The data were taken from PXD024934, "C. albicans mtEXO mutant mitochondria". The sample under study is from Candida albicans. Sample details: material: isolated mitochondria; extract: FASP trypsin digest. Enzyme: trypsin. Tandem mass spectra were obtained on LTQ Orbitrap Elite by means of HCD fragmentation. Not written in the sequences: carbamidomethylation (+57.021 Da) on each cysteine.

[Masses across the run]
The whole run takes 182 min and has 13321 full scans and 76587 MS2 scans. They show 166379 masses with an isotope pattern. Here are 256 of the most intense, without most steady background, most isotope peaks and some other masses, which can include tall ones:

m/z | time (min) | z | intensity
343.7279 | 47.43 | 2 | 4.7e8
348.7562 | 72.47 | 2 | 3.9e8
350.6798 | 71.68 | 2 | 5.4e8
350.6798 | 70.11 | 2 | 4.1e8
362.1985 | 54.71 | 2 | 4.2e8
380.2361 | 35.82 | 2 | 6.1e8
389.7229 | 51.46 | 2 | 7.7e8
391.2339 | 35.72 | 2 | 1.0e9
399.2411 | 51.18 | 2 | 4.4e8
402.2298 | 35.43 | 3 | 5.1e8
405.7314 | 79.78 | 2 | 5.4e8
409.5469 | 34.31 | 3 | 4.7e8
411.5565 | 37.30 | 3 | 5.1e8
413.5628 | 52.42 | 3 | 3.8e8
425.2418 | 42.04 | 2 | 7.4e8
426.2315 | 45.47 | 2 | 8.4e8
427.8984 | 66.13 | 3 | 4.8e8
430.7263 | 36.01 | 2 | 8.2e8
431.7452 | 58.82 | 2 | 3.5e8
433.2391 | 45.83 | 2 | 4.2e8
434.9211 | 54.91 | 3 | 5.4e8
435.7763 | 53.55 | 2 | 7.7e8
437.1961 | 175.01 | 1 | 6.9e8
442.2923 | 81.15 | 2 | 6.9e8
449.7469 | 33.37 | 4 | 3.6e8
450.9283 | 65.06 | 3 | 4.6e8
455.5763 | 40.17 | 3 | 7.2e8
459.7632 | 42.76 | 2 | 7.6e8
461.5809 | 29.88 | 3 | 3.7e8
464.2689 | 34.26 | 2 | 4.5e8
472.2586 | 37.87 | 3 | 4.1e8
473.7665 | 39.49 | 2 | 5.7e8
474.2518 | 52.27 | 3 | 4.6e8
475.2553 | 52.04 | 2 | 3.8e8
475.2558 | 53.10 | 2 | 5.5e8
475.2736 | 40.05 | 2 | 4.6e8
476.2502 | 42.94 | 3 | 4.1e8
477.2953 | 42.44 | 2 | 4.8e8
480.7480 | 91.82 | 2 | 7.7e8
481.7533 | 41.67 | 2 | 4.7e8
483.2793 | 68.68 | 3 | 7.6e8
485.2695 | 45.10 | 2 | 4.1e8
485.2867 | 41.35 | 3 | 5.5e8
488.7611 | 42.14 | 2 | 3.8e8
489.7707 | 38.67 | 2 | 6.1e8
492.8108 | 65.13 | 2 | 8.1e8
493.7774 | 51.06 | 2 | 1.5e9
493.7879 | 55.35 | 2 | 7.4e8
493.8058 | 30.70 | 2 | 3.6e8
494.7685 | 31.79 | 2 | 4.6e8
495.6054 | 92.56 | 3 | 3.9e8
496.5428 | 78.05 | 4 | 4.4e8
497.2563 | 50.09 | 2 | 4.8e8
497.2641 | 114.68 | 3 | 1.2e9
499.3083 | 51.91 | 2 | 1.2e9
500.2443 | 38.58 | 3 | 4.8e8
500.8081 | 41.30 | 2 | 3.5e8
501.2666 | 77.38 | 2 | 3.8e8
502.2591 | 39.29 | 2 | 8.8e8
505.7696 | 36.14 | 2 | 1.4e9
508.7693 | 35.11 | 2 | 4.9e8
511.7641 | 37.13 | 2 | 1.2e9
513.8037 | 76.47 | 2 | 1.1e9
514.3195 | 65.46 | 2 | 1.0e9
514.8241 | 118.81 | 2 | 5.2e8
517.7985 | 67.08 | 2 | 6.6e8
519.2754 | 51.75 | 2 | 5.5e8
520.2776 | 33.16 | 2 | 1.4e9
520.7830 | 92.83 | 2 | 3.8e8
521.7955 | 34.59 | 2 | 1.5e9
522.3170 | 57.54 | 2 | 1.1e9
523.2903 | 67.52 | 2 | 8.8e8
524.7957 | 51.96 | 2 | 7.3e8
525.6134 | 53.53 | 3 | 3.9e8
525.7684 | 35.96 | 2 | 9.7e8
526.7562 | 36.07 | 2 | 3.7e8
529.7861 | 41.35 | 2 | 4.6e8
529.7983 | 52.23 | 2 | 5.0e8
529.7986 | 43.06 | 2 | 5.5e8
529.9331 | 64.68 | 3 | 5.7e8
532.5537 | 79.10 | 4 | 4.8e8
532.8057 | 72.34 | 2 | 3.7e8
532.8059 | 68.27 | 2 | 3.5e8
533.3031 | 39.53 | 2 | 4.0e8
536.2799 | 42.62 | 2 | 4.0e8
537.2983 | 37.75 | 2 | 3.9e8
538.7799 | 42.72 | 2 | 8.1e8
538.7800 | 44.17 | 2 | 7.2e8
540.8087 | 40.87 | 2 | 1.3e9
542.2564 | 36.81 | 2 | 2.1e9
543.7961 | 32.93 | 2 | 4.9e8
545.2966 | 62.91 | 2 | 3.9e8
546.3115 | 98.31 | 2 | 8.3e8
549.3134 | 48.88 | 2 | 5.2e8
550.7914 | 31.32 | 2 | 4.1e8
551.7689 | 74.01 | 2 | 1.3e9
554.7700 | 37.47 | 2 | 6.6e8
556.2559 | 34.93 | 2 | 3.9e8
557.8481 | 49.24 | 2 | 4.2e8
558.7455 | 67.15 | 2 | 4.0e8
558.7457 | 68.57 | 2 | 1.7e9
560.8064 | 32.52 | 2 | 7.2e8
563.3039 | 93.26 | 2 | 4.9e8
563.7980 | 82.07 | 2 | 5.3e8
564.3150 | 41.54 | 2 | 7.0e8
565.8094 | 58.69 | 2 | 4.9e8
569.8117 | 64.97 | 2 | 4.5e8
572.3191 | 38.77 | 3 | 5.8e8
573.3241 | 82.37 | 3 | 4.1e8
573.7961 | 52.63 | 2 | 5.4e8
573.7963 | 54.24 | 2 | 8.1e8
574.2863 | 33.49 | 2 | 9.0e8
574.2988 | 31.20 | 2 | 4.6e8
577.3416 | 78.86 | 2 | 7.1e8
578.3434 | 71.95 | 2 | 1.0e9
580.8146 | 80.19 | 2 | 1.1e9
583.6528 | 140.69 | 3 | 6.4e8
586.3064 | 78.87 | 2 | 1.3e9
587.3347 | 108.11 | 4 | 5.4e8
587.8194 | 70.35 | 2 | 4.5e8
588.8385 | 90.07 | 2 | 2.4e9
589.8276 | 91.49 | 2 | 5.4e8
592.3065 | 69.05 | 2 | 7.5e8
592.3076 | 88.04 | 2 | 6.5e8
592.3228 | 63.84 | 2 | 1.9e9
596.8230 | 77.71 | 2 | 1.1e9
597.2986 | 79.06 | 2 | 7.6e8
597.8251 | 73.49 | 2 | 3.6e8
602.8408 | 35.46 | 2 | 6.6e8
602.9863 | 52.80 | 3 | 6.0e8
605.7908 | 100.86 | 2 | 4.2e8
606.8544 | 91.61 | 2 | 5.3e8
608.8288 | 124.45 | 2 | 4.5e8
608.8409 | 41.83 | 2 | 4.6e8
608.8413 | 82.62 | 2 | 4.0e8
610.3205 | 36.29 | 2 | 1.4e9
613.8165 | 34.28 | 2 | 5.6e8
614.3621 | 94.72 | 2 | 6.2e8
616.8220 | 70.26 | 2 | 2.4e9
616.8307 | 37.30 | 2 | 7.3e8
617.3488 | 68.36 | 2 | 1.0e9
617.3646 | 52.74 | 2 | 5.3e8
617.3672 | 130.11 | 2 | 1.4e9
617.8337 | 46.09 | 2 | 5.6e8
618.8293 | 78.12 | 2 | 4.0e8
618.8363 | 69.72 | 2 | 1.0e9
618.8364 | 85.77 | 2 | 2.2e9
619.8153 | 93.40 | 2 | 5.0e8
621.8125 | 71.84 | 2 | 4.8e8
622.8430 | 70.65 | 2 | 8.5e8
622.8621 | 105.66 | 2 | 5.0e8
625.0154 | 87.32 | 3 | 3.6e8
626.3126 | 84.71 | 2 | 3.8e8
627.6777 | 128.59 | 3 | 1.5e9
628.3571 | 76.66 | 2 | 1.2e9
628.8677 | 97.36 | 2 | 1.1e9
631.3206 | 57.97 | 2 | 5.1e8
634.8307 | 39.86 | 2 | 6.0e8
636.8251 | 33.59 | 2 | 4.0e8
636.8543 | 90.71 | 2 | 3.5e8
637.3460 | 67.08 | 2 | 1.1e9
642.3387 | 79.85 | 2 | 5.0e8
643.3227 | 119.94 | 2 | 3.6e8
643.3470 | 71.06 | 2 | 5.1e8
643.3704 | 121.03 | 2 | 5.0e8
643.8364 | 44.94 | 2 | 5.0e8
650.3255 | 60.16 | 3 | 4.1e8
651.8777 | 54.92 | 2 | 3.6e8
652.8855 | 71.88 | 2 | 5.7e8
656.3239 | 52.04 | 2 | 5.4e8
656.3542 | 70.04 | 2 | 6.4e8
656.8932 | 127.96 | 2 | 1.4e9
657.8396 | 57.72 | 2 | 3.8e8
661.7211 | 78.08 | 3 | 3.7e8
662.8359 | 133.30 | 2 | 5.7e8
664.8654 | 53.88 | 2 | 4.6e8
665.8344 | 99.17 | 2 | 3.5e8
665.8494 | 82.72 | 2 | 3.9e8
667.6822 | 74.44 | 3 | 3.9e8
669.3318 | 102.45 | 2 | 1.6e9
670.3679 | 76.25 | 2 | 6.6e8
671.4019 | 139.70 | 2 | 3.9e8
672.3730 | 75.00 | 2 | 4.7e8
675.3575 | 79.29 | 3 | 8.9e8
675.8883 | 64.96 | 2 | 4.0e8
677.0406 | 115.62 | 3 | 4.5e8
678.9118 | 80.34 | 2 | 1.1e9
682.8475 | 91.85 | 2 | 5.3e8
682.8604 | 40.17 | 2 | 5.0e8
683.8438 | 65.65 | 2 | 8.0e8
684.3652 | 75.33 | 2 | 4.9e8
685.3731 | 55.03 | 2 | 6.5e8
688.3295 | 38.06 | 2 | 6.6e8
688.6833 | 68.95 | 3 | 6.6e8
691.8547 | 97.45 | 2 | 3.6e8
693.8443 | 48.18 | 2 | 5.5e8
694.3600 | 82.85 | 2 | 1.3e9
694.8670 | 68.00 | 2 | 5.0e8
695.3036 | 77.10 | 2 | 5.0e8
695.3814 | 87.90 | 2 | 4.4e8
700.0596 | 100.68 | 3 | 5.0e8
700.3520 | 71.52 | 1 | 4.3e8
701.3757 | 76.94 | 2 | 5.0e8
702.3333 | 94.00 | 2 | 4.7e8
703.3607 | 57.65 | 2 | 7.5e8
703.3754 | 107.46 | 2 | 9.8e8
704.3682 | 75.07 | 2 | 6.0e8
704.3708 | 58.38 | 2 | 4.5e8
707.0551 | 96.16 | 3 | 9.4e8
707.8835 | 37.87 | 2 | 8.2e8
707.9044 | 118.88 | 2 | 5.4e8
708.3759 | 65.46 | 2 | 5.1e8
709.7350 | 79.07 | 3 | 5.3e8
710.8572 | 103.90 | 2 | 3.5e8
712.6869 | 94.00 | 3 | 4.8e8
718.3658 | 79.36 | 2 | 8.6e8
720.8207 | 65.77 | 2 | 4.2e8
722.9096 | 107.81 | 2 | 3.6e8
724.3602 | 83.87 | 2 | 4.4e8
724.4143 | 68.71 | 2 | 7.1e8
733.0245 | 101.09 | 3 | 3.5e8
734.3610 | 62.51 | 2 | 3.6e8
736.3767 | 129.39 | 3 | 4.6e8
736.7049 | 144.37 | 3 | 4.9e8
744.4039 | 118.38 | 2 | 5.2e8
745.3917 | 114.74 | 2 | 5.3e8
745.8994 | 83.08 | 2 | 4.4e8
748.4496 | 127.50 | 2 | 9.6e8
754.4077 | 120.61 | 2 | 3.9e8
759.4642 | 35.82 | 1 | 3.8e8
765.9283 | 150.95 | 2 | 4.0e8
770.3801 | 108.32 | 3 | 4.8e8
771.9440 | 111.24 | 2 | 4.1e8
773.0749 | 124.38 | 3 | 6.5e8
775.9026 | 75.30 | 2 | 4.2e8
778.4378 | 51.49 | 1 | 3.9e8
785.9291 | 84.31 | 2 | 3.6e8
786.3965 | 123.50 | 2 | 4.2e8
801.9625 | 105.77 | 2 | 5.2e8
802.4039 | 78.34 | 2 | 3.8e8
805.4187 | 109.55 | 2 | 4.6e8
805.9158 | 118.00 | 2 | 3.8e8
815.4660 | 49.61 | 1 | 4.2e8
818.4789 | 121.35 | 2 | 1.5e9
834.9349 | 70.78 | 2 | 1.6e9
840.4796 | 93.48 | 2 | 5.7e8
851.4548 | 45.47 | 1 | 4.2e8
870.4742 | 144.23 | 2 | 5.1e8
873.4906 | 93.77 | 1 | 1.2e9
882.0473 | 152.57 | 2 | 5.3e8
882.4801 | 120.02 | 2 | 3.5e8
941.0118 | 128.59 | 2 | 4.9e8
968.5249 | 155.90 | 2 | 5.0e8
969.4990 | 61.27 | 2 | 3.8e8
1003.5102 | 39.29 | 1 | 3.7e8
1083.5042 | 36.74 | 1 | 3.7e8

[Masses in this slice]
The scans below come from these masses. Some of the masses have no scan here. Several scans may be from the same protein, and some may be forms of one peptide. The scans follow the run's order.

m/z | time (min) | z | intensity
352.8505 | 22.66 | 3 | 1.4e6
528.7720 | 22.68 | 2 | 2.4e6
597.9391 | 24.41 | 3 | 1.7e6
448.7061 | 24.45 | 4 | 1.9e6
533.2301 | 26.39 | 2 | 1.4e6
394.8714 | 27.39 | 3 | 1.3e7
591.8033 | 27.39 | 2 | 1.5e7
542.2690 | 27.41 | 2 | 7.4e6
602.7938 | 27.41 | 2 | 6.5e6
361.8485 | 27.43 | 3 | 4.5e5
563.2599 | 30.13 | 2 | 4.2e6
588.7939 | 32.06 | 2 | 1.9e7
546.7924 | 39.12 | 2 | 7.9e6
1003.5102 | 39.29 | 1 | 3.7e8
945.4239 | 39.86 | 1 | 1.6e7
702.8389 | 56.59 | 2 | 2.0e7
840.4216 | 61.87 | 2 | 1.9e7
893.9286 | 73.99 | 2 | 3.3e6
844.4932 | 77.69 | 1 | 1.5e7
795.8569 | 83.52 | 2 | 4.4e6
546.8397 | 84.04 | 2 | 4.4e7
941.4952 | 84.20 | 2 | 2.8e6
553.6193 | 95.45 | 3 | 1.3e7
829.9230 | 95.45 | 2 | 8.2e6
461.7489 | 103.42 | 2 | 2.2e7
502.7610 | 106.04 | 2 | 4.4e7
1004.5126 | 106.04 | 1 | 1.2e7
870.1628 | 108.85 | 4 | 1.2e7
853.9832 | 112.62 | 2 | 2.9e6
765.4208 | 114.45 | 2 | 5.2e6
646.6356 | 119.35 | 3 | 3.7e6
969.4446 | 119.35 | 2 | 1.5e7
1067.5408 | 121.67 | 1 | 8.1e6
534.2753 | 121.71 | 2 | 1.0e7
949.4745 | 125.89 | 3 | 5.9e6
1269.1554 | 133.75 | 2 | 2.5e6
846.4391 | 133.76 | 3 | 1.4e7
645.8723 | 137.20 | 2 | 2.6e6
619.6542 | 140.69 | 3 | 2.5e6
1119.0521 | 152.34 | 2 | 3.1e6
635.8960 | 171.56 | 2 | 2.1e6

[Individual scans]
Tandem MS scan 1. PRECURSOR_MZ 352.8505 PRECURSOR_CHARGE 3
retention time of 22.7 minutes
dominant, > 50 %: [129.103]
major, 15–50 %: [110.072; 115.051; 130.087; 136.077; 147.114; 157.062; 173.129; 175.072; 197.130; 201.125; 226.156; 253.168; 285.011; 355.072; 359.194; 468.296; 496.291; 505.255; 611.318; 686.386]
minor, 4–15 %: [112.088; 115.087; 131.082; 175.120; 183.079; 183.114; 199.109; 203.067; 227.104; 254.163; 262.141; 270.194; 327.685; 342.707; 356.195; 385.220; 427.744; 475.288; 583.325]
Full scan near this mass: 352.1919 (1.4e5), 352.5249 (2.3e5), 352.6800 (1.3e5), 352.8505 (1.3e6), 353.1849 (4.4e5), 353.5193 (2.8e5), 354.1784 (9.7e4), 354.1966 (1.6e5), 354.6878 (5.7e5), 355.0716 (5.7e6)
Fragment annotation: 262.141 is y2, 359.194 is y3, 427.744 is y7++, 203.067 is b2, 175.072 is a2, 112.088 is Imm-R-NH3
Top hit: SDLRPEPKD, 90%

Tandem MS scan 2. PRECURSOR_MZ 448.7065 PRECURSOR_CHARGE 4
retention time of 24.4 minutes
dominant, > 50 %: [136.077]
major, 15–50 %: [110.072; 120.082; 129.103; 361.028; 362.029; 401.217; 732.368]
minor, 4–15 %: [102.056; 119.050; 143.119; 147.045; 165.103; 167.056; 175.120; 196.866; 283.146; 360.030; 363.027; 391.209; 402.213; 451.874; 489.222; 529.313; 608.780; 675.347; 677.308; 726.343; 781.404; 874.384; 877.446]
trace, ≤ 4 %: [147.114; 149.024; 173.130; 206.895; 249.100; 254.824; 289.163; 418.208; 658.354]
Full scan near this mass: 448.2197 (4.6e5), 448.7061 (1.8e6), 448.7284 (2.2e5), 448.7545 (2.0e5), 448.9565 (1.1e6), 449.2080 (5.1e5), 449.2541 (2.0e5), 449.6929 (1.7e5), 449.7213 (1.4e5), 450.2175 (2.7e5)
Fragment annotation: 175.120 is y1, 401.217 is y3, 529.313 is y4, 658.354 is y5, 608.780 is y10++, 677.308 is y11++, 451.874 is y11+++, 283.146 is a2, 102.056 is Imm-E, 110.072 is Imm-H, 120.082 is Imm-F, 136.077 is Imm-Y
Top hit: YFQHGEENEEKPER, 90%

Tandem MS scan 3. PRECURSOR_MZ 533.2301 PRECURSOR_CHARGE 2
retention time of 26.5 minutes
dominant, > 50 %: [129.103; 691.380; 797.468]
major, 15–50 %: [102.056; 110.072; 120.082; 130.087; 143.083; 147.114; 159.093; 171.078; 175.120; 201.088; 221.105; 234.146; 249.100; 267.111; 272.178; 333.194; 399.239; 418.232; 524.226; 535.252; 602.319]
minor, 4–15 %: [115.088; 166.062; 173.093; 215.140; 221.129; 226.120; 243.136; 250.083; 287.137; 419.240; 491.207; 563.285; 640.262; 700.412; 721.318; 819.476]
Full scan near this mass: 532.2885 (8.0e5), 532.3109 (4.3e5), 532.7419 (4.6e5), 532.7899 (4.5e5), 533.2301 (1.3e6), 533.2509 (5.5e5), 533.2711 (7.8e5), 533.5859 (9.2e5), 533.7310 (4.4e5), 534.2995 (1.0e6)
Fragment annotation: 147.114 is y1, 333.194 is y2, 721.318 is y6, 129.103 is y1-H2O, 130.087 is y1-NH3, 524.226 is parent-H2O++, 102.056 is Imm-E, 159.093 is Imm-W
Top hit: QSESDGEWK, 90%

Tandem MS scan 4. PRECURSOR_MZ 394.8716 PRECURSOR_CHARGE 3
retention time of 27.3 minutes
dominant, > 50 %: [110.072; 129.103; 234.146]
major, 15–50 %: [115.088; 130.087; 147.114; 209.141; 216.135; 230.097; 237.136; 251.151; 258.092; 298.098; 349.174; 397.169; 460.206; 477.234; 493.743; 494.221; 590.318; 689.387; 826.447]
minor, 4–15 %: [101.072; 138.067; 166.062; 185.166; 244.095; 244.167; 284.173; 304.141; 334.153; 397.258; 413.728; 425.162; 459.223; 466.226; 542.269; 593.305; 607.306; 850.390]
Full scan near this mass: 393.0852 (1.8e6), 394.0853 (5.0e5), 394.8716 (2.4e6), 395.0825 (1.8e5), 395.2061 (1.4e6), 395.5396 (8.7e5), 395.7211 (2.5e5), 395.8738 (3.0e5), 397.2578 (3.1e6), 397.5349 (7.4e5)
Fragment annotation: 147.114 is y1, 234.146 is y2, 349.174 is y3, 477.234 is y4, 590.318 is y5, 689.387 is y6, 826.447 is y7, 413.728 is y7++, 493.743 is y8++, 542.269 is y9++, 494.221 is b4, 129.103 is y1-H2O, 130.087 is y1-NH3, 216.135 is y2-H2O, 459.223 is y4-H2O, 460.206 is y4-NH3, 466.226 is b8-H2O++, 209.141 is int. HV-CO, 230.097 is int. PC-CO, 237.136 is int. HV, 244.095 is int. QD, 258.092 is int. PC, 298.098 is int. CH, 397.169 is int. CHV, 607.306 is int. PCHVI, 101.072 is Imm-Q, 110.072 is Imm-H
Top hit: VPCHVIQDSK, 99%

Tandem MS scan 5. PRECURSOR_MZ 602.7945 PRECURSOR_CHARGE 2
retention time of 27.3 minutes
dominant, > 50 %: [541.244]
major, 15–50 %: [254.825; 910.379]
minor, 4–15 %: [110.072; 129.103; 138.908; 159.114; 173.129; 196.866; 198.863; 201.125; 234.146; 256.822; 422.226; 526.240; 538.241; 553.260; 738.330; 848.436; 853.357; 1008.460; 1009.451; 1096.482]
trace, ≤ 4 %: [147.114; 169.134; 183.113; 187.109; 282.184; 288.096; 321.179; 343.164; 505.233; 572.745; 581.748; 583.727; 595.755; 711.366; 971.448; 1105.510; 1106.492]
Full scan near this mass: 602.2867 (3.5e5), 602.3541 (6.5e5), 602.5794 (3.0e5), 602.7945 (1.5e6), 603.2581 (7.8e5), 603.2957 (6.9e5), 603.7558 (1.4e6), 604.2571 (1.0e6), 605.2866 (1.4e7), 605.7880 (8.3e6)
Fragment annotation: 147.114 is y1, 234.146 is y2, 711.366 is y6, 848.436 is y7, 1008.460 is y8, 1105.510 is y9, 553.260 is y9++, 971.448 is b8, 129.103 is y1-H2O, 169.134 is a2, 110.072 is Imm-H
Top hit: VPCHVIQDSK with a sodium ion in place of a proton (+21.982 Da) (unlocalised), 40%

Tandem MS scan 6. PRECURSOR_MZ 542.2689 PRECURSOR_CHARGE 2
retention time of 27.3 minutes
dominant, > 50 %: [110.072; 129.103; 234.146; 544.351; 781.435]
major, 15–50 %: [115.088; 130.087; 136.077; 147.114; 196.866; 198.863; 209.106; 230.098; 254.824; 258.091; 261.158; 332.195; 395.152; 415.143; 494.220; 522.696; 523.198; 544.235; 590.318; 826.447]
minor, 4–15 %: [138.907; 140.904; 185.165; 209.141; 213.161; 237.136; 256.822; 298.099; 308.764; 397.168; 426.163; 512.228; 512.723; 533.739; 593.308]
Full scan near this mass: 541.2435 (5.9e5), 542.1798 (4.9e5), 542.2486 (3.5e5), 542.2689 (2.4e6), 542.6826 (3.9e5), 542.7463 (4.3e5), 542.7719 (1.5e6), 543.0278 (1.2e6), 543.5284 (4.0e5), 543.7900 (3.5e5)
Relative to scan 4, this peptide measures about 99.07 Da lighter. The two peak together, so the shorter may have broken off the longer in the ion source. Recurring here: that scan's y1, y2, y5 and y7. Moved by the same mass: scan 4's b4 to 395.152 (b3 here).
Fragment annotation: 147.114 is y1, 234.146 is y2, 590.318 is y5, 826.447 is y7, 258.091 is b2, 395.152 is b3, 494.220 is b4, 129.103 is y1-H2O, 130.087 is y1-NH3, 230.098 is a2, 397.168 is int. CHV, 110.072 is Imm-H
Top hit: PCHVIQDSK, 99%

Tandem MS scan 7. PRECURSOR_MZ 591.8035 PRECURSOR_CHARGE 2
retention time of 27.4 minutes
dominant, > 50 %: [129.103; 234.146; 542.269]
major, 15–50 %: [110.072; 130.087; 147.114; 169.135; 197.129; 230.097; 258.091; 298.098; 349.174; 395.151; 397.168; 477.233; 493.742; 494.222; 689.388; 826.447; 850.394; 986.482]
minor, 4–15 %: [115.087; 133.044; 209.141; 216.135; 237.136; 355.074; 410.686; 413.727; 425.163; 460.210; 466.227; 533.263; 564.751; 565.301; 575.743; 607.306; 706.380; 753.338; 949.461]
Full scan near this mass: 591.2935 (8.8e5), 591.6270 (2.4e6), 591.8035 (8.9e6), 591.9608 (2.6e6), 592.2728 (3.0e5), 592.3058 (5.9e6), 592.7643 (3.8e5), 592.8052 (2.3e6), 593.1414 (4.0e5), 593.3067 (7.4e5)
Same neutral mass as scan 4, in a different charge state and at about the same time. The peaks in common include that scan's y2, y3, y4, y6, y7, y7++, y8++ and y9++.
Fragment annotation: 147.114 is y1, 234.146 is y2, 349.174 is y3, 477.233 is y4, 689.388 is y6, 826.447 is y7, 413.727 is y7++, 986.482 is y8, 493.742 is y8++, 542.269 is y9++, 197.129 is b2, 494.222 is b4, 706.380 is b6, 949.461 is b8, 129.103 is y1-H2O, 130.087 is y1-NH3, 216.135 is y2-H2O, 460.210 is y4-NH3, 533.263 is y9-H2O++, 466.227 is b8-H2O++, 169.135 is a2, 209.141 is int. HV-CO, 230.097 is int. PC-CO, 237.136 is int. HV, 258.091 is int. PC, 298.098 is int. CH, 395.151 is int. PCH, 397.168 is int. CHV, 607.306 is int. PCHVI, 110.072 is Imm-H, 133.044 is Imm-C(cam)
Top hit: VPCHVIQDSK, 98%

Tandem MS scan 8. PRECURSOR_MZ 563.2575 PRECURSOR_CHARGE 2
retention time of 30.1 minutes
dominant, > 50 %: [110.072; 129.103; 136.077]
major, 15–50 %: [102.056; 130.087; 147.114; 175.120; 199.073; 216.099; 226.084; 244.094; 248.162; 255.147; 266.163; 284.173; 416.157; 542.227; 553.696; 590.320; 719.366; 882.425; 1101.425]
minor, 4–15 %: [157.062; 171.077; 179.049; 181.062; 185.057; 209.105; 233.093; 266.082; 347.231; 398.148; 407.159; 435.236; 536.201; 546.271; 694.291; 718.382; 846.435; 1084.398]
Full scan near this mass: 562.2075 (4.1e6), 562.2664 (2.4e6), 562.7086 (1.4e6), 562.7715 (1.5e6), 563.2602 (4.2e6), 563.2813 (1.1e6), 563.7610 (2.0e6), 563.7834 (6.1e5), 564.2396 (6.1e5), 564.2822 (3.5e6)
Fragment annotation: 147.114 is y1, 248.162 is y2, 347.231 is y3, 590.320 is y5, 719.366 is y6, 882.425 is y7, 244.094 is b2, 407.159 is b3, 536.201 is b4, 129.103 is y1-H2O, 130.087 is y1-NH3, 226.084 is b2-H2O, 216.099 is a2, 102.056 is Imm-E, 136.077 is Imm-Y
Top hit: NEYENEVTK, 99%

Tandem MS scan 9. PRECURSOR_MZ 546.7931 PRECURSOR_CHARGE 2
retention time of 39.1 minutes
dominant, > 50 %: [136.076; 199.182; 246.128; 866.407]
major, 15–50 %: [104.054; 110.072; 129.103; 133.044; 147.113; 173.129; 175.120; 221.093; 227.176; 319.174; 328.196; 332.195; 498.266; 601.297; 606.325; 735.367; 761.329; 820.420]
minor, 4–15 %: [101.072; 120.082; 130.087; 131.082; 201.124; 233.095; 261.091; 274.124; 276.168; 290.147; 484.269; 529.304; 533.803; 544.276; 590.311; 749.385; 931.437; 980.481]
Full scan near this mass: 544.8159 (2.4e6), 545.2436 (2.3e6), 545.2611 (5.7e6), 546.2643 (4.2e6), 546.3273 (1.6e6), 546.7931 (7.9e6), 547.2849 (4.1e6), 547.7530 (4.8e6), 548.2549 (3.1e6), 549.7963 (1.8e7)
Fragment annotation: 175.120 is y1, 276.168 is y2, 606.325 is y5, 735.367 is y6, 866.407 is y7, 227.176 is b2, 199.182 is a2, 101.072 is Imm-Q, 104.054 is Imm-M
Top hit: LIMETQTTR, 99%

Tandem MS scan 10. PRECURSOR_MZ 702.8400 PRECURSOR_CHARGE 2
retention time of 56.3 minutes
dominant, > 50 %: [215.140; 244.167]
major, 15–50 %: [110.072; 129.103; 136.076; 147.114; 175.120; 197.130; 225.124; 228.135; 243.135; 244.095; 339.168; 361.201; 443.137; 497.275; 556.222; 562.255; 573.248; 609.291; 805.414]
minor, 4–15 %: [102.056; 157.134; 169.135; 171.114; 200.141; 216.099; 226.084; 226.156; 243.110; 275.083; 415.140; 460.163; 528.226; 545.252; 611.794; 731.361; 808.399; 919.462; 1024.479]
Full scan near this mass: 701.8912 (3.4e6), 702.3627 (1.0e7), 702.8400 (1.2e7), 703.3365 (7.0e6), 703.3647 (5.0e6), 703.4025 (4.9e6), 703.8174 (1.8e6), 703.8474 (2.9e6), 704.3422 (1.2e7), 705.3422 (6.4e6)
Fragment annotation: 147.114 is y1, 244.167 is y2, 609.291 is y5, 805.414 is y7, 919.462 is y8, 243.135 is b2, 129.103 is y1-H2O, 226.156 is y2-H2O, 225.124 is b2-H2O, 339.168 is b3-H2O, 102.056 is a1, 215.140 is a2, 169.135 is int. PV-CO, 197.130 is int. PV, 200.141 is int. LN-CO, 216.099 is int. NE-CO, 226.084 is int. NE-H2O, 228.135 is int. LN, 244.095 is int. NE, 562.255 is int. PVSYD, 136.076 is Imm-Y
Top hit: ELNENPVSYDPK, 99%

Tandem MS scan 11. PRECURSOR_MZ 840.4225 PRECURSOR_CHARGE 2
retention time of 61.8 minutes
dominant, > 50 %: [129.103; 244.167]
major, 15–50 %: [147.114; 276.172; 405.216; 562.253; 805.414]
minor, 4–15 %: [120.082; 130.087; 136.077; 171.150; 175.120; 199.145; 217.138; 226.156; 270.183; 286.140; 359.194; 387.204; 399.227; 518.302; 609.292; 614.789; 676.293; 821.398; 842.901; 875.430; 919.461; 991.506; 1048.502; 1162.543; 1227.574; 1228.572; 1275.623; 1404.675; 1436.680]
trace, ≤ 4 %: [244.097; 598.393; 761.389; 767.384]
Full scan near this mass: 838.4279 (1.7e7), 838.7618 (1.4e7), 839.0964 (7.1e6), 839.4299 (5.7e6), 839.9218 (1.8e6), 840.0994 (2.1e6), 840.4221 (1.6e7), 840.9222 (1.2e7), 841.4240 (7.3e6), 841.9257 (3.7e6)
Against scan 10, the neutral mass is about 275.16 Da heavier. Recurring here: that scan's y1, y2, y5, y7 and y8. Moved by the same mass: that scan's b2 to 518.302 (b4 here).
Fragment annotation: 147.114 is y1, 244.167 is y2, 359.194 is y3, 609.292 is y5, 805.414 is y7, 919.461 is y8, 1048.502 is y9, 1162.543 is y10, 1275.623 is y11, 1404.675 is y12, 276.172 is b2, 405.216 is b3, 518.302 is b4, 761.389 is b6, 875.430 is b7, 1436.680 is b12, 129.103 is y1-H2O, 130.087 is y1-NH3, 226.156 is y2-H2O, 387.204 is b3-H2O, 562.253 is int. PVSYD, 120.082 is Imm-F, 136.077 is Imm-Y
Top hit: FKELNENPVSYDPK, 99%

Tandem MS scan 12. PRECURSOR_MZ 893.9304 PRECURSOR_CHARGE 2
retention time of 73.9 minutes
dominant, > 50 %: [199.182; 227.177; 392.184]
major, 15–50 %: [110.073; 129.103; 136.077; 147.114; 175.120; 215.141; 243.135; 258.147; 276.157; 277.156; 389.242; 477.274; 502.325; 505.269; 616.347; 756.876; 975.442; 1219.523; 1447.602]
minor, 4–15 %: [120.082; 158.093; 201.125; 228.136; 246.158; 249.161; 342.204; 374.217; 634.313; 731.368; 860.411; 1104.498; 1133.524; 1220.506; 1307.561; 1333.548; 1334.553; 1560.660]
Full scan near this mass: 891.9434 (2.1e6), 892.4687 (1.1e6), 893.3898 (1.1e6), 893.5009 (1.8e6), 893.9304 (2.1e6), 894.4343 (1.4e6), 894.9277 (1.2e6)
Fragment annotation: 175.120 is y1, 246.158 is y2, 374.217 is y3, 616.347 is y5, 731.368 is y6, 860.411 is y7, 975.442 is y8, 1104.498 is y9, 1219.523 is y10, 1333.548 is y11, 1447.602 is y12, 1560.660 is y13, 227.177 is b2, 158.093 is y1-NH3, 199.182 is a2, 1334.553 is y11 13C
Top hit: LIINNDEDEDLEQAR, 99%

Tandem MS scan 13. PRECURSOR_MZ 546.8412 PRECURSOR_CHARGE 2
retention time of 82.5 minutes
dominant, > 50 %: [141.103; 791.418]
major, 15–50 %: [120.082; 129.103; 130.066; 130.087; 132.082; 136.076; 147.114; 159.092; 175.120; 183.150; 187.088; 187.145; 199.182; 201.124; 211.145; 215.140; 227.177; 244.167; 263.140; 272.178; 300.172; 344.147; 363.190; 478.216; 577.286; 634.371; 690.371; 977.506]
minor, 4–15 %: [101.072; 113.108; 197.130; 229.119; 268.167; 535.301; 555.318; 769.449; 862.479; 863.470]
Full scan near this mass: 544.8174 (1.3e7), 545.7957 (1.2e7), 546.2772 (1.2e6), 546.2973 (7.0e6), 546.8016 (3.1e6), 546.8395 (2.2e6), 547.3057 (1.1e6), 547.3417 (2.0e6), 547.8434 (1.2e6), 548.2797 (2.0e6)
Fragment annotation: 147.114 is y1, 244.167 is y2, 555.318 is y5, 769.449 is y7, 211.145 is b2, 129.103 is y1-H2O, 130.087 is y1-NH3, 183.150 is a2
Top hit: LPIITPDVPK, 99%

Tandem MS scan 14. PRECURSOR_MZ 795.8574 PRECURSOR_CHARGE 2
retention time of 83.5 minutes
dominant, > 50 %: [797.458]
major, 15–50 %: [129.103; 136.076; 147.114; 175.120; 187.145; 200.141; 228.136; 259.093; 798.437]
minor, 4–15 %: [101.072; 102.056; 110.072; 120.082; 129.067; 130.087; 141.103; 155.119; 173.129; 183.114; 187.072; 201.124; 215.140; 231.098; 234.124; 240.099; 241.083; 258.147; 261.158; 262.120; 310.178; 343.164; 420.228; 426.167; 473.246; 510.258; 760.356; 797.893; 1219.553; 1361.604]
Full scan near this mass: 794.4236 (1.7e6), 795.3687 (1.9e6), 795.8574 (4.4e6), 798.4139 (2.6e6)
Fragment annotation: 147.114 is y1, 310.178 is y2, 473.246 is y3, 760.356 is y6, 259.093 is b2, 129.103 is y1-H2O, 130.087 is y1-NH3, 241.083 is b2-H2O, 102.056 is a1, 231.098 is a2, 136.076 is Imm-Y
Top hit: EELGECLSAEYYK, 99%

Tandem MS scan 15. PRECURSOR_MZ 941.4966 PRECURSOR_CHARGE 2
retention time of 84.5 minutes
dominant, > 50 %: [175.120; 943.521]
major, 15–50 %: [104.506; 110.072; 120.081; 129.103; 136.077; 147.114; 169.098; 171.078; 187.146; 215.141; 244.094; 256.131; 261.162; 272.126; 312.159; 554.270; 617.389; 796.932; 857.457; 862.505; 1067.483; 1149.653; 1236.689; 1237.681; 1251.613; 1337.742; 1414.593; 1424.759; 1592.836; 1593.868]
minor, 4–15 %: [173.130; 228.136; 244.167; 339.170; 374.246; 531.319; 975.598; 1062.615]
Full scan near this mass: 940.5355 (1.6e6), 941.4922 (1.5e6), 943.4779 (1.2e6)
Fragment annotation: 175.120 is y1, 862.505 is y8, 975.598 is y9, 1062.615 is y10, 1149.653 is y11, 1236.689 is y12, 1337.742 is y13, 1424.759 is y14, 1592.836 is y16, 796.932 is y16++, 171.078 is b2-H2O, 272.126 is b3-H2O, 256.131 is int. PAS
Top hit: STTPASTSSSISSTLVLSR, 99%

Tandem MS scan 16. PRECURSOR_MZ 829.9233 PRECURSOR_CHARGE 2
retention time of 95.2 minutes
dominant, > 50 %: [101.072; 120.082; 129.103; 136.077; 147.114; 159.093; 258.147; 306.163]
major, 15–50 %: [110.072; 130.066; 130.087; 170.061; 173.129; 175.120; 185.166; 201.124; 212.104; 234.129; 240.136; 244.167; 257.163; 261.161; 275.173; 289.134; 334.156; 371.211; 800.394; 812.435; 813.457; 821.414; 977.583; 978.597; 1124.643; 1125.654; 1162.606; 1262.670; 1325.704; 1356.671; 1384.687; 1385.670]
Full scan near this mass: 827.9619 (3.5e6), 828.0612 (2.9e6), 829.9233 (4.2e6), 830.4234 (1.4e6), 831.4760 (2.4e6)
Fragment annotation: 147.114 is y1, 275.173 is y2, 1325.704 is y11, 334.156 is b2, 800.394 is b5, 1384.687 is b11, 129.103 is y1-H2O, 130.087 is y1-NH3, 257.163 is y2-H2O, 258.147 is y2-NH3, 306.163 is a2, 821.414 is parent-NH3++, 173.129 is int. LS-CO, 201.124 is int. LS, 101.072 is Imm-Q, 120.082 is Imm-F, 136.077 is Imm-Y, 159.093 is Imm-W
Top hit: WFYFRPGTLSEQK, 90%

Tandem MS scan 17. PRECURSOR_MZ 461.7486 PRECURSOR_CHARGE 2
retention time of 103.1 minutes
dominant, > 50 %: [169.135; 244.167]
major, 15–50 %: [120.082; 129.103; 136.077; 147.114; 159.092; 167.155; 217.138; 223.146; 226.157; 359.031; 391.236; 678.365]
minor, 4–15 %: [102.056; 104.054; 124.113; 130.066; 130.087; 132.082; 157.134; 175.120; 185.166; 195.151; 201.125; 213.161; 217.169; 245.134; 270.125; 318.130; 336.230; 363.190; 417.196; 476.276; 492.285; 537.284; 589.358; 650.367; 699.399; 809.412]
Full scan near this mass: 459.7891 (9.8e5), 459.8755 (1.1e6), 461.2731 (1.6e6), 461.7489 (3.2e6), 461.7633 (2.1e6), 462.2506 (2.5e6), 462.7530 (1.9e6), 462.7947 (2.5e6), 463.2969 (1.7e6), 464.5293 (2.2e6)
Fragment annotation: 147.114 is y1, 244.167 is y2, 391.236 is y3, 492.285 is y4, 678.365 is y5, 809.412 is y6, 245.134 is b2, 129.103 is y1-H2O, 130.087 is y1-NH3, 226.157 is y2-H2O, 217.138 is a2, 318.130 is int. MW, 104.054 is Imm-M, 120.082 is Imm-F, 159.092 is Imm-W
Top hit: LMWTFPK, 99%

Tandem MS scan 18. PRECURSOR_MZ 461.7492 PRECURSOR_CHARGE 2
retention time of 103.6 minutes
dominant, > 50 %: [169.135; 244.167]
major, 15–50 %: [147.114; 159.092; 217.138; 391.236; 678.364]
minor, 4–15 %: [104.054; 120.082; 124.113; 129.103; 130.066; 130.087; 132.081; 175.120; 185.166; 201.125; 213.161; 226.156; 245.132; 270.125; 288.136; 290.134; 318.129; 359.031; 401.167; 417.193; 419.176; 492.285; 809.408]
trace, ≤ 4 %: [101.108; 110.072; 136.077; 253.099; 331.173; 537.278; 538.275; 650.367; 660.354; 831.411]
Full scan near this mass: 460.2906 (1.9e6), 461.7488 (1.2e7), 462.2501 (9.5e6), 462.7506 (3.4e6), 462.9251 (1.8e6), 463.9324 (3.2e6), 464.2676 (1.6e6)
Same precursor as scan 17. The peaks in common include scan 17's b2, y1, y2, y3, y4, y5 and y6.
Fragment annotation: 147.114 is y1, 244.167 is y2, 391.236 is y3, 492.285 is y4, 678.364 is y5, 809.408 is y6, 245.132 is b2, 129.103 is y1-H2O, 130.087 is y1-NH3, 226.156 is y2-H2O, 660.354 is y5-H2O, 331.173 is y5-NH3++, 217.138 is a2, 270.125 is int. WT-H2O, 288.136 is int. WT, 290.134 is int. MW-CO, 318.129 is int. MW, 401.167 is int. MWT-H2O, 419.176 is int. MWT, 101.108 is Imm-K, 104.054 is Imm-M, 120.082 is Imm-F, 159.092 is Imm-W
Top hit: LMWTFPK, 99%

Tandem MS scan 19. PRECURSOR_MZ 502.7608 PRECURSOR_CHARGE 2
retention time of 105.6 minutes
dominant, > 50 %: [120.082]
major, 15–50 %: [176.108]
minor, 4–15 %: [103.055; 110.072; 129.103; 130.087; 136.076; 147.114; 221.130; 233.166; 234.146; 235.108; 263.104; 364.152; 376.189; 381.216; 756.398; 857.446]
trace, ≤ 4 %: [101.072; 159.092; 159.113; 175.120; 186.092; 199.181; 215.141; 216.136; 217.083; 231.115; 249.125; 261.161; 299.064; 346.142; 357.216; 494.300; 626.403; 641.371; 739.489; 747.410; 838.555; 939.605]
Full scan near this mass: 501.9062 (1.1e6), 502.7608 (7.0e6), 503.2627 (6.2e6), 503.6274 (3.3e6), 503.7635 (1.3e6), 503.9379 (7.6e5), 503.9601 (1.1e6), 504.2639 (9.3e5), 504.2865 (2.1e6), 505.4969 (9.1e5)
Fragment annotation: 147.114 is y1, 234.146 is y2, 381.216 is y3, 494.300 is y4, 641.371 is y5, 756.398 is y6, 857.446 is y7, 249.125 is b2, 364.152 is b3, 129.103 is y1-H2O, 130.087 is y1-NH3, 216.136 is y2-H2O, 231.115 is b2-H2O, 346.142 is b3-H2O, 221.130 is a2, 217.083 is int. TD, 233.166 is int. FL-CO, 235.108 is int. FS, 261.161 is int. FL, 263.104 is int. DF, 376.189 is int. DFL, 120.082 is Imm-F
Top hit: FTDFLFSK, 99%

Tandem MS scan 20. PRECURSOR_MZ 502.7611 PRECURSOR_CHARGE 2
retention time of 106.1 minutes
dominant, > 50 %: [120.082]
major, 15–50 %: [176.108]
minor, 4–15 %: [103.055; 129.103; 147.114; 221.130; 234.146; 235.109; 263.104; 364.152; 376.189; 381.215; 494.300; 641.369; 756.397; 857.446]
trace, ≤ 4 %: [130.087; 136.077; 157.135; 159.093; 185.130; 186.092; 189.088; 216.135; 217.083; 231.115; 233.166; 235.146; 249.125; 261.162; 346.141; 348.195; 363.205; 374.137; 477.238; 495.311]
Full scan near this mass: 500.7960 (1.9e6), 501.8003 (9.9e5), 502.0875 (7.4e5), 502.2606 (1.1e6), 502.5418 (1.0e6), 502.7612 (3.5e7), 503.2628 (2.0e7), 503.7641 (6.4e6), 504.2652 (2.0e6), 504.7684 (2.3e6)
The same precursor as scan 19. Recurring here: scan 19's b3, y1, y2, y3, y4, y5, y6 and y7.
Fragment annotation: 147.114 is y1, 234.146 is y2, 381.215 is y3, 494.300 is y4, 641.369 is y5, 756.397 is y6, 857.446 is y7, 249.125 is b2, 364.152 is b3, 129.103 is y1-H2O, 130.087 is y1-NH3, 216.135 is y2-H2O, 363.205 is y3-H2O, 231.115 is b2-H2O, 346.141 is b3-H2O, 221.130 is a2, 189.088 is int. TD-CO, 217.083 is int. TD, 233.166 is int. FL-CO, 235.109 is int. FS, 261.162 is int. FL, 263.104 is int. DF, 348.195 is int. LFS, 376.189 is int. DFL, 477.238 is int. TDFL, 120.082 is Imm-F
Top hit: FTDFLFSK, 99%

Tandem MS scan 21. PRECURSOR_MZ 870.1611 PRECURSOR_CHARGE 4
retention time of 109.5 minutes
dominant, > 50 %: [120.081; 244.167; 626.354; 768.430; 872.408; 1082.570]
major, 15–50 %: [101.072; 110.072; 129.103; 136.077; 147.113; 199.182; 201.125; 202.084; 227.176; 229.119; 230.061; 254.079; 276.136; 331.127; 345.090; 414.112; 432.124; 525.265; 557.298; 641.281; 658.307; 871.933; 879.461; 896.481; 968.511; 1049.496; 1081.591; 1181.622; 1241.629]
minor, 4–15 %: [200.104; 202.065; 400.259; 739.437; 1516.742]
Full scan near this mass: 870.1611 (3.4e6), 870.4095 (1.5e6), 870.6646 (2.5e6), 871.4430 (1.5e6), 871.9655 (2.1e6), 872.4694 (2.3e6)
Fragment annotation: 147.113 is y1, 244.167 is y2, 129.103 is y1-H2O, 101.072 is a1
Top hit: QGIEKDDALTAEVSGTVSEVSDN(+0.98)EM(+15.99)EKQPQPK via the M+1 peak, 15%; else FCQDNNLVQM(+15.99)IRAHQLCNEGYTSYWKGK via the M+1 peak, 10%; else QGIEKDDALTAEVSGTVSEVSDNEM(+15.99)EKQPQ(+0.98)PK via the M+1 peak, 5%

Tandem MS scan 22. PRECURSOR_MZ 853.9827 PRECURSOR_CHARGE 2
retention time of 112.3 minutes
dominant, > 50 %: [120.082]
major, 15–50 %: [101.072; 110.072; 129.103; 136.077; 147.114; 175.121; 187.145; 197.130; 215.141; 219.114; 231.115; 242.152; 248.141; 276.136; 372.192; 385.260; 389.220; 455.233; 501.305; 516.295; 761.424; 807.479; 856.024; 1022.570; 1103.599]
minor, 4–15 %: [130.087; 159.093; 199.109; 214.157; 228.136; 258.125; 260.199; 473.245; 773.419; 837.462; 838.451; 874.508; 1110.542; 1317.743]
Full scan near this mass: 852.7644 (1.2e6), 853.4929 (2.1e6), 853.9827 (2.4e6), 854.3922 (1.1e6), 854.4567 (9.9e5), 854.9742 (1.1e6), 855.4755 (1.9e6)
Fragment annotation: 147.114 is y1, 260.199 is y2, 761.424 is y8, 874.508 is y9, 1103.599 is y11, 1317.743 is y13, 276.136 is b2, 389.220 is b3, 129.103 is y1-H2O, 130.087 is y1-NH3, 258.125 is b2-H2O, 372.192 is b3-NH3, 473.245 is b4-NH3, 101.072 is a1, 248.141 is a2, 187.145 is int. IT-CO, 197.130 is int. IT-H2O, 214.157 is int. QL-CO, 215.141 is int. IT, 228.136 is int. LGG, 242.152 is int. QL, 120.082 is Imm-F
Top hit: QFITLTQLGGNATTLK via the M+1 peak, 90%

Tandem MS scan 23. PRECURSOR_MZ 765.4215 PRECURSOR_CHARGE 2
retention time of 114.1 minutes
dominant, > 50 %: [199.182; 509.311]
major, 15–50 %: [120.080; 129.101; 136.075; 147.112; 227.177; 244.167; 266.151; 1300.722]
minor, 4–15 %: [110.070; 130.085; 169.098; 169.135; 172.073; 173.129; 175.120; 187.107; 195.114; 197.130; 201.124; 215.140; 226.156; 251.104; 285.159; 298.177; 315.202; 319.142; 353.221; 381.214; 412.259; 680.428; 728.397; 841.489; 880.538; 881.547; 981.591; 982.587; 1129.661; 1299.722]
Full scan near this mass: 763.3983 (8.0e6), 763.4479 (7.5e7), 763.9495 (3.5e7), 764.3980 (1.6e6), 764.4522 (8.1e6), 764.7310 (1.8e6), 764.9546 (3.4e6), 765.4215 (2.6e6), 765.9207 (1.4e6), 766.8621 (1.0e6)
Fragment annotation: no ion series assigned
Top hit: none found

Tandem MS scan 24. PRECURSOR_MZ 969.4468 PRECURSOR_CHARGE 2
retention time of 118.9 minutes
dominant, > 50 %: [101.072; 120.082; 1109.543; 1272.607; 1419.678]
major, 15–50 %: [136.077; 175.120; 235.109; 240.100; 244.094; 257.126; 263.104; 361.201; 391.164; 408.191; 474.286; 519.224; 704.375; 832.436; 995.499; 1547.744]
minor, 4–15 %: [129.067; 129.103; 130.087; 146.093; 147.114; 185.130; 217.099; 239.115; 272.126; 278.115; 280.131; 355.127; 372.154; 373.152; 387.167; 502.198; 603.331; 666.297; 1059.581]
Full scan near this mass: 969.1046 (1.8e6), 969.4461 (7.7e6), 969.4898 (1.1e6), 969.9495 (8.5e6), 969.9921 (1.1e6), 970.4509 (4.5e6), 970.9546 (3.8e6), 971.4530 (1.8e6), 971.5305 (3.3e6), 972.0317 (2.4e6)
Fragment annotation: 175.120 is y1, 361.201 is y2, 474.286 is y3, 603.331 is y4, 704.375 is y5, 832.436 is y6, 995.499 is y7, 1109.543 is y8, 1272.607 is y9, 1419.678 is y10, 1547.744 is y11, 263.104 is b2, 391.164 is b3, 519.224 is b4, 666.297 is b5, 373.152 is b3-H2O, 502.198 is b4-NH3, 235.109 is a2, 244.094 is int. DQ, 257.126 is int. QQ, 278.115 is int. YN, 372.154 is int. DQQ, 101.072 is Imm-Q, 120.082 is Imm-F, 136.077 is Imm-Y
Top hit: FDQQFYNYQTELWR, 99%

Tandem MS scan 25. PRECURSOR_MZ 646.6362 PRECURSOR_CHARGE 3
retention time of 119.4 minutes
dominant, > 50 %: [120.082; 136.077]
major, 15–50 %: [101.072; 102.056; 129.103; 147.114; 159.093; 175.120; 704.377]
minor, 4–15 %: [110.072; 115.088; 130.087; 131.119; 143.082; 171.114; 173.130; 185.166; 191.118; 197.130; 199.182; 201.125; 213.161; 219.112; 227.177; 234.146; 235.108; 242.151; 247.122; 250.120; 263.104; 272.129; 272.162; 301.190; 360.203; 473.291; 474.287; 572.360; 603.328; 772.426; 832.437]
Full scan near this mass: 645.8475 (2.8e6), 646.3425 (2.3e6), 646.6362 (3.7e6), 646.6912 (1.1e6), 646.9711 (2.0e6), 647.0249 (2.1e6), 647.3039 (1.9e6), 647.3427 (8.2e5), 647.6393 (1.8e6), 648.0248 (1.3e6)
Same neutral mass as scan 24, in a different charge state and at about the same time. Shared peaks include that scan's b2, y1, y3, y4, y5 and y6.
Fragment annotation: 175.120 is y1, 474.287 is y3, 603.328 is y4, 704.377 is y5, 832.437 is y6, 263.104 is b2, 235.108 is a2, 101.072 is Imm-Q, 102.056 is Imm-E, 120.082 is Imm-F, 136.077 is Imm-Y, 159.093 is Imm-W
Top hit: FDQQFYNYQTELWR, 90%

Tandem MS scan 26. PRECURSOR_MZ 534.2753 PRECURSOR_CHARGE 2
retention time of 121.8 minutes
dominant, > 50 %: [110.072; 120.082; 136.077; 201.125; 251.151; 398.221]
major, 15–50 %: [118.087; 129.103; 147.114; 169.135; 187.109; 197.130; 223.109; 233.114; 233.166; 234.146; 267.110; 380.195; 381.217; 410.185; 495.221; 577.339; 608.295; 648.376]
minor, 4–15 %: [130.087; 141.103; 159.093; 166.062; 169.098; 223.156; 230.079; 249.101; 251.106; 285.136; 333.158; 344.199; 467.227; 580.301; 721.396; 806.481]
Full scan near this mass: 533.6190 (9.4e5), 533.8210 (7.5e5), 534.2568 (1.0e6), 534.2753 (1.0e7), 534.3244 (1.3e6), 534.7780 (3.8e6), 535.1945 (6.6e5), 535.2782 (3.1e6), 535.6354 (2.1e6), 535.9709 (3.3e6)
Fragment annotation: 118.087 is y1, 233.114 is y2, 495.221 is b4, 608.295 is b5, 721.396 is b6, 467.227 is b8-NH3++, 201.125 is a2, 380.195 is int. IEH, 110.072 is Imm-H
Top hit: DIEHLLNDV, 99%

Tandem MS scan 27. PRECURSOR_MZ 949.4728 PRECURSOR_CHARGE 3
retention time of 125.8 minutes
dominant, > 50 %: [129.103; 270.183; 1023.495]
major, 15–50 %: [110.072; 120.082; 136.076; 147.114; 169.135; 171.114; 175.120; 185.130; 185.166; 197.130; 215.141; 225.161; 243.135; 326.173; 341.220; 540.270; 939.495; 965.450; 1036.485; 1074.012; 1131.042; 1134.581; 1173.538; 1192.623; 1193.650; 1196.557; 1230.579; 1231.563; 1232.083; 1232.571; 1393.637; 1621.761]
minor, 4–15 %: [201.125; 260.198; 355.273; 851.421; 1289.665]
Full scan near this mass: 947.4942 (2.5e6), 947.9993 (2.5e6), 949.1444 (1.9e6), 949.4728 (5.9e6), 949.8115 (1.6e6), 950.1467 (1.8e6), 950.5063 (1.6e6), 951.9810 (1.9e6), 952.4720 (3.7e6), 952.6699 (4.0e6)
Fragment annotation: no ion series assigned
Top hit: no peptide assigned

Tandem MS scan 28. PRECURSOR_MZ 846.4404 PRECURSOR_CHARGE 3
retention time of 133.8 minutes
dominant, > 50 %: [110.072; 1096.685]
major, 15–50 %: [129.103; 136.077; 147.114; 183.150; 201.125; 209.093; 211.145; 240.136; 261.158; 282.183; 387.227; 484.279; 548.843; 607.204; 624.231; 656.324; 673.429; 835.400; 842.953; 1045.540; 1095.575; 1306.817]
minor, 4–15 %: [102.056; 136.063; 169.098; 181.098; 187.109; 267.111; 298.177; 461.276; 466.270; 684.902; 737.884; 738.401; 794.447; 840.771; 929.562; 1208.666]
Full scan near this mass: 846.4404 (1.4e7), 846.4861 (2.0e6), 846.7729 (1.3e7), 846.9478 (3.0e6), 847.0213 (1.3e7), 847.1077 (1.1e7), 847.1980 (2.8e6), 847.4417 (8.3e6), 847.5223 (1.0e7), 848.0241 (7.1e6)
Fragment annotation: 147.114 is y1, 261.158 is y3, 461.276 is y5, 794.447 is y8, 1095.575 is y11, 1208.666 is y12, 737.884 is y14++, 842.953 is y16++, 129.103 is y1-H2O, 187.109 is y2-NH3, 209.093 is b2-NH3, 624.231 is b6-NH3, 835.400 is b8-H2O, 1045.540 is b10-H2O, 656.324 is b12-H2O++, 840.771 is parent-NH3+++, 102.056 is Imm-E, 110.072 is Imm-H, 136.077 is Imm-Y
Top hit: QPENGDLVPLHELAETGLYSIGGK, 90%
Looks chimeric with: LSVSPIPAAALGGSLVLK (2+, m/z 847.02): 201.125 is b2, 387.227 is b4, 484.279 is b5, 673.429 is y7, 1096.685 is y12, 1306.817 is y14

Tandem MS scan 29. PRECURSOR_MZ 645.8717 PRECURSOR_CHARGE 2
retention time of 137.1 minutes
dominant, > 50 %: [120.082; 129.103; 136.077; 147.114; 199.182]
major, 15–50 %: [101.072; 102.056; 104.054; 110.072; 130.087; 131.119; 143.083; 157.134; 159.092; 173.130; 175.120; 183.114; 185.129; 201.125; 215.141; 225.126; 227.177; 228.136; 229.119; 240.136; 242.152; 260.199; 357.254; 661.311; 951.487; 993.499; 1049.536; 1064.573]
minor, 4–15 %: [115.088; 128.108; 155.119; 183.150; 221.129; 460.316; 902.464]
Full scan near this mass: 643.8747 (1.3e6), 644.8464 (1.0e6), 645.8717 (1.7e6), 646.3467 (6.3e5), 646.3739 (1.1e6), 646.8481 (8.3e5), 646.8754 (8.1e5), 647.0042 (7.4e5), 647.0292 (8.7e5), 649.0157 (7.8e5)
Fragment annotation: 147.114 is y1, 260.199 is y2, 460.316 is y4, 951.487 is y8, 1064.573 is y9, 227.177 is b2, 129.103 is y1-H2O, 130.087 is y1-NH3, 199.182 is a2, 120.082 is Imm-F
Top hit: ILIDNFDSLLK, 99%

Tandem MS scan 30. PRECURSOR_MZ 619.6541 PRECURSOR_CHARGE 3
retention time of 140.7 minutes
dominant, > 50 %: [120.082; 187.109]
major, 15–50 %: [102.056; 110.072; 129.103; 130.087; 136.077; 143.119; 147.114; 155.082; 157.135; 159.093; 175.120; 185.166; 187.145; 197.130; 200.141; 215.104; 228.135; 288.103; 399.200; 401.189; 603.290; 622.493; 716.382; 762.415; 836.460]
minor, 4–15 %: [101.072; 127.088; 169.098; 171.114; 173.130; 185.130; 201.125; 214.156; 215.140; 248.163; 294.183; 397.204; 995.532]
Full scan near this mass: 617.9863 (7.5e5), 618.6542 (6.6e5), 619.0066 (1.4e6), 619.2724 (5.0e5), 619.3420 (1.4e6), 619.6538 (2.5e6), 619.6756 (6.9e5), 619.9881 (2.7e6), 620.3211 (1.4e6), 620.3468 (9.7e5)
Fragment annotation: 147.114 is y1, 399.200 is y3, 603.290 is y5, 716.382 is y6, 215.104 is b2, 129.103 is y1-H2O, 130.087 is y1-NH3, 187.109 is a2, 102.056 is Imm-E, 110.072 is Imm-H, 120.082 is Imm-F
Top hit: DVETALADLNVIGFHDK, 90%

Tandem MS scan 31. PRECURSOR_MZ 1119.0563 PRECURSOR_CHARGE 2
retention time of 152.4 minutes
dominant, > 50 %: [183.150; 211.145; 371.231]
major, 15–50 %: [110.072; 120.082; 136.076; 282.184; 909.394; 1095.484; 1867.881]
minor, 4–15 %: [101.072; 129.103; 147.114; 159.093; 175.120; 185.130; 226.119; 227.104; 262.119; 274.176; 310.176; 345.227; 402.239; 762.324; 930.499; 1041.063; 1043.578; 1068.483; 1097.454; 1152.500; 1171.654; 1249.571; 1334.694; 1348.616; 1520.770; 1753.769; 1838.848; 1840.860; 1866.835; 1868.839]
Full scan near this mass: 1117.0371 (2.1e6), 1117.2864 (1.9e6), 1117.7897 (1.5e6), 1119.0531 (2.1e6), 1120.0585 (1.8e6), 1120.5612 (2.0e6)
Fragment annotation: 274.176 is y3, 371.231 is y4, 762.324 is b6, 909.394 is b7, 1095.484 is b8, 1152.500 is b9, 1249.571 is b10, 1348.616 is b11, 1753.769 is b15, 1866.835 is b16, 282.184 is int. PIA, 110.072 is Imm-H, 120.082 is Imm-F, 136.076 is Imm-Y, 159.093 is Imm-W
Top hit: YVCTTHFWGPVSNFGIPIAA, 90%

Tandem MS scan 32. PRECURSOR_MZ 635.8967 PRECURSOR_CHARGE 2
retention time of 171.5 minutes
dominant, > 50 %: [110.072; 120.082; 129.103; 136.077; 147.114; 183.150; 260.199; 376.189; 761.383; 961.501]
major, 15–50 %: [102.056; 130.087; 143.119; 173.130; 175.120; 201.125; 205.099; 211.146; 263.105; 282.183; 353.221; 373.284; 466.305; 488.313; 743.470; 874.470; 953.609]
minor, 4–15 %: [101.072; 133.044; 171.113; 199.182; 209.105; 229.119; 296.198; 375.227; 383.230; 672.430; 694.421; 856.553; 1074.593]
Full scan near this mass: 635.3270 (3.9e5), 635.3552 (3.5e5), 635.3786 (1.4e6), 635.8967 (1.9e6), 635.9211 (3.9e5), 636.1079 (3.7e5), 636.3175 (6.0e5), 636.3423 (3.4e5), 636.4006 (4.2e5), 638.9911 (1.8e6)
Fragment annotation: 147.114 is y1, 260.199 is y2, 375.227 is y3, 488.313 is y4, 672.430 is y6, 743.470 is y7, 856.553 is y8, 953.609 is y9, 205.099 is b2, 129.103 is y1-H2O, 130.087 is y1-NH3, 282.183 is int. PIA, 353.221 is int. PIAA, 466.305 is int. PIAAI, 120.082 is Imm-F
Top hit: FGIPIAAILDLK, 99%

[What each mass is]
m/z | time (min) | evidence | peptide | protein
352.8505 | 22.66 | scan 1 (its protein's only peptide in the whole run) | SDLRPEPKD | H(+)-transporting V0 sector ATPase subunit e (A0A1D8PEY4) (rests on one peptide)
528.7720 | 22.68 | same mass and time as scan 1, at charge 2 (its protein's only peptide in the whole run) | SDLRPEPKD | H(+)-transporting V0 sector ATPase subunit e (A0A1D8PEY4) (rests on one peptide)
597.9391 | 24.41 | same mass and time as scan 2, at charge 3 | YFQHGEENEEKPER | Uncharacterized protein (A0A1D8PU26)
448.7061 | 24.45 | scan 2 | YFQHGEENEEKPER | Uncharacterized protein (A0A1D8PU26)
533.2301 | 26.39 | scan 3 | QSESDGEWK | Large ribosomal subunit protein mL46 (Q59X93)
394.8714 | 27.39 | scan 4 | VPCHVIQDSK | Large ribosomal subunit protein mL46 (Q59X93)
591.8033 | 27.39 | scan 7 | VPCHVIQDSK | Large ribosomal subunit protein mL46 (Q59X93)
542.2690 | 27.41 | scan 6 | PCHVIQDSK | Large ribosomal subunit protein mL46 (Q59X93)
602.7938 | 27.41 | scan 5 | VPCHVIQDSK, carrying a sodium ion in place of a proton (+21.982 Da) at an undetermined site (only a guess) | Large ribosomal subunit protein mL46 (Q59X93), if the peptide is right
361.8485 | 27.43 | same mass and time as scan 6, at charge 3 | PCHVIQDSK | Large ribosomal subunit protein mL46 (Q59X93)
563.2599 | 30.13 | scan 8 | NEYENEVTK | Phosducin domain-containing protein (A0A1D8PIN9)
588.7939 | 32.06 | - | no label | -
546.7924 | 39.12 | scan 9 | LIMETQTTR | Uncharacterized protein (A0A1D8PU26)
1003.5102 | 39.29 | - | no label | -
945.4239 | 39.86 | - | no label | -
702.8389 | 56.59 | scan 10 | ELNENPVSYDPK | Large ribosomal subunit protein mL46 (Q59X93)
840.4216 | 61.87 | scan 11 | FKELNENPVSYDPK | Large ribosomal subunit protein mL46 (Q59X93)
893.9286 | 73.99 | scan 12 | LIINNDEDEDLEQAR | Phosducin domain-containing protein (A0A1D8PIN9)
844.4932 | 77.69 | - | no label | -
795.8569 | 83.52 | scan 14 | EELGECLSAEYYK | Large ribosomal subunit protein mL46 (Q59X93)
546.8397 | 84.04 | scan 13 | LPIITPDVPK | Large ribosomal subunit protein mL46 (Q59X93)
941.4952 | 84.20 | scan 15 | STTPASTSSSISSTLVLSR | Large ribosomal subunit protein mL46 (Q59X93)
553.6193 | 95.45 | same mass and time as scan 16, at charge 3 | WFYFRPGTLSEQK | Large ribosomal subunit protein mL46 (Q59X93)
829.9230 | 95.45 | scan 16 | WFYFRPGTLSEQK | Large ribosomal subunit protein mL46 (Q59X93)
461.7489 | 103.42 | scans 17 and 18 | LMWTFPK | Large ribosomal subunit protein mL46 (Q59X93)
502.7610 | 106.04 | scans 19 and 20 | FTDFLFSK | Mitochondrial pyruvate carrier (A0A1D8PJH2)
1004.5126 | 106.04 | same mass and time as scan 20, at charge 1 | FTDFLFSK | Mitochondrial pyruvate carrier (A0A1D8PJH2)
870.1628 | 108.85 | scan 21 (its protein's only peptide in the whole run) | QGIEKDDALTAEVSGTVSEVSDN(+0.98)EM(+15.99)EKQPQPK via the M+1 peak (only a guess) | C2H2-type domain-containing protein (A0A1D8PG77), if the peptide is right (rests on one peptide)
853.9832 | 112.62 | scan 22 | QFITLTQLGGNATTLK via the M+1 peak | Phosducin domain-containing protein (A0A1D8PIN9)
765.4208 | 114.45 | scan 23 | no label | -
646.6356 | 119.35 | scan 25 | FDQQFYNYQTELWR | Large ribosomal subunit protein mL46 (Q59X93)
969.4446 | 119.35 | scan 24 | FDQQFYNYQTELWR | Large ribosomal subunit protein mL46 (Q59X93)
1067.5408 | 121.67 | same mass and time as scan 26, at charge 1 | DIEHLLNDV | Large ribosomal subunit protein mL46 (Q59X93)
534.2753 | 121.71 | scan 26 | DIEHLLNDV | Large ribosomal subunit protein mL46 (Q59X93)
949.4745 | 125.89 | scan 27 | no label | -
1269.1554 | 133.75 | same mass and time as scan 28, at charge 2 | QPENGDLVPLHELAETGLYSIGGK | Large ribosomal subunit protein mL46 (Q59X93)
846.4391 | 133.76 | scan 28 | QPENGDLVPLHELAETGLYSIGGK | Large ribosomal subunit protein mL46 (Q59X93)
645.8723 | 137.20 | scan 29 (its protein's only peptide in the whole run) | ILIDNFDSLLK | C2H2-type domain-containing protein (A0A1D8PG77) (rests on one peptide)
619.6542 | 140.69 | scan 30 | DVETALADLNVIGFHDK | Phosducin domain-containing protein (A0A1D8PIN9)
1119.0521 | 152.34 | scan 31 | YVCTTHFWGPVSNFGIPIAA | Mitochondrial pyruvate carrier (A0A1D8PJH2)
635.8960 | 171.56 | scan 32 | FGIPIAAILDLK | Mitochondrial pyruvate carrier (A0A1D8PJH2)

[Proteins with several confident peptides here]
- Scans 2 and 9: 2 peptides of Uncharacterized protein (CAALFM_CR09810WA, A0A1D8PU26). These scans cover residues 115-128 and 215-223 of its 237 residues.
- Scans 3, 4, 6, 7, 10, 11, 13, 14, 15, 16, 17, 18, 24, 25, 26 and 28: 13 peptides of Large ribosomal subunit protein mL46 (CAALFM_C500820WA, Q59X93). These scans cover residues 14-56, 58-91, 174-182, 188-211, 221-230 and 262-283 of its 283 residues. Scan 5 may belong here too.
- Scans 8, 12, 22 and 30: 4 peptides of Phosducin domain-containing protein (CAALFM_C210120WA, A0A1D8PIN9). These scans cover residues 105-113, 182-214 and 216-230 of its 265 residues.
- Scans 19, 20, 31 and 32: 3 peptides of Mitochondrial pyruvate carrier (CAALFM_C302620CA, A0A1D8PJH2). These scans cover residues 7-14 and 19-43 of its 117 residues.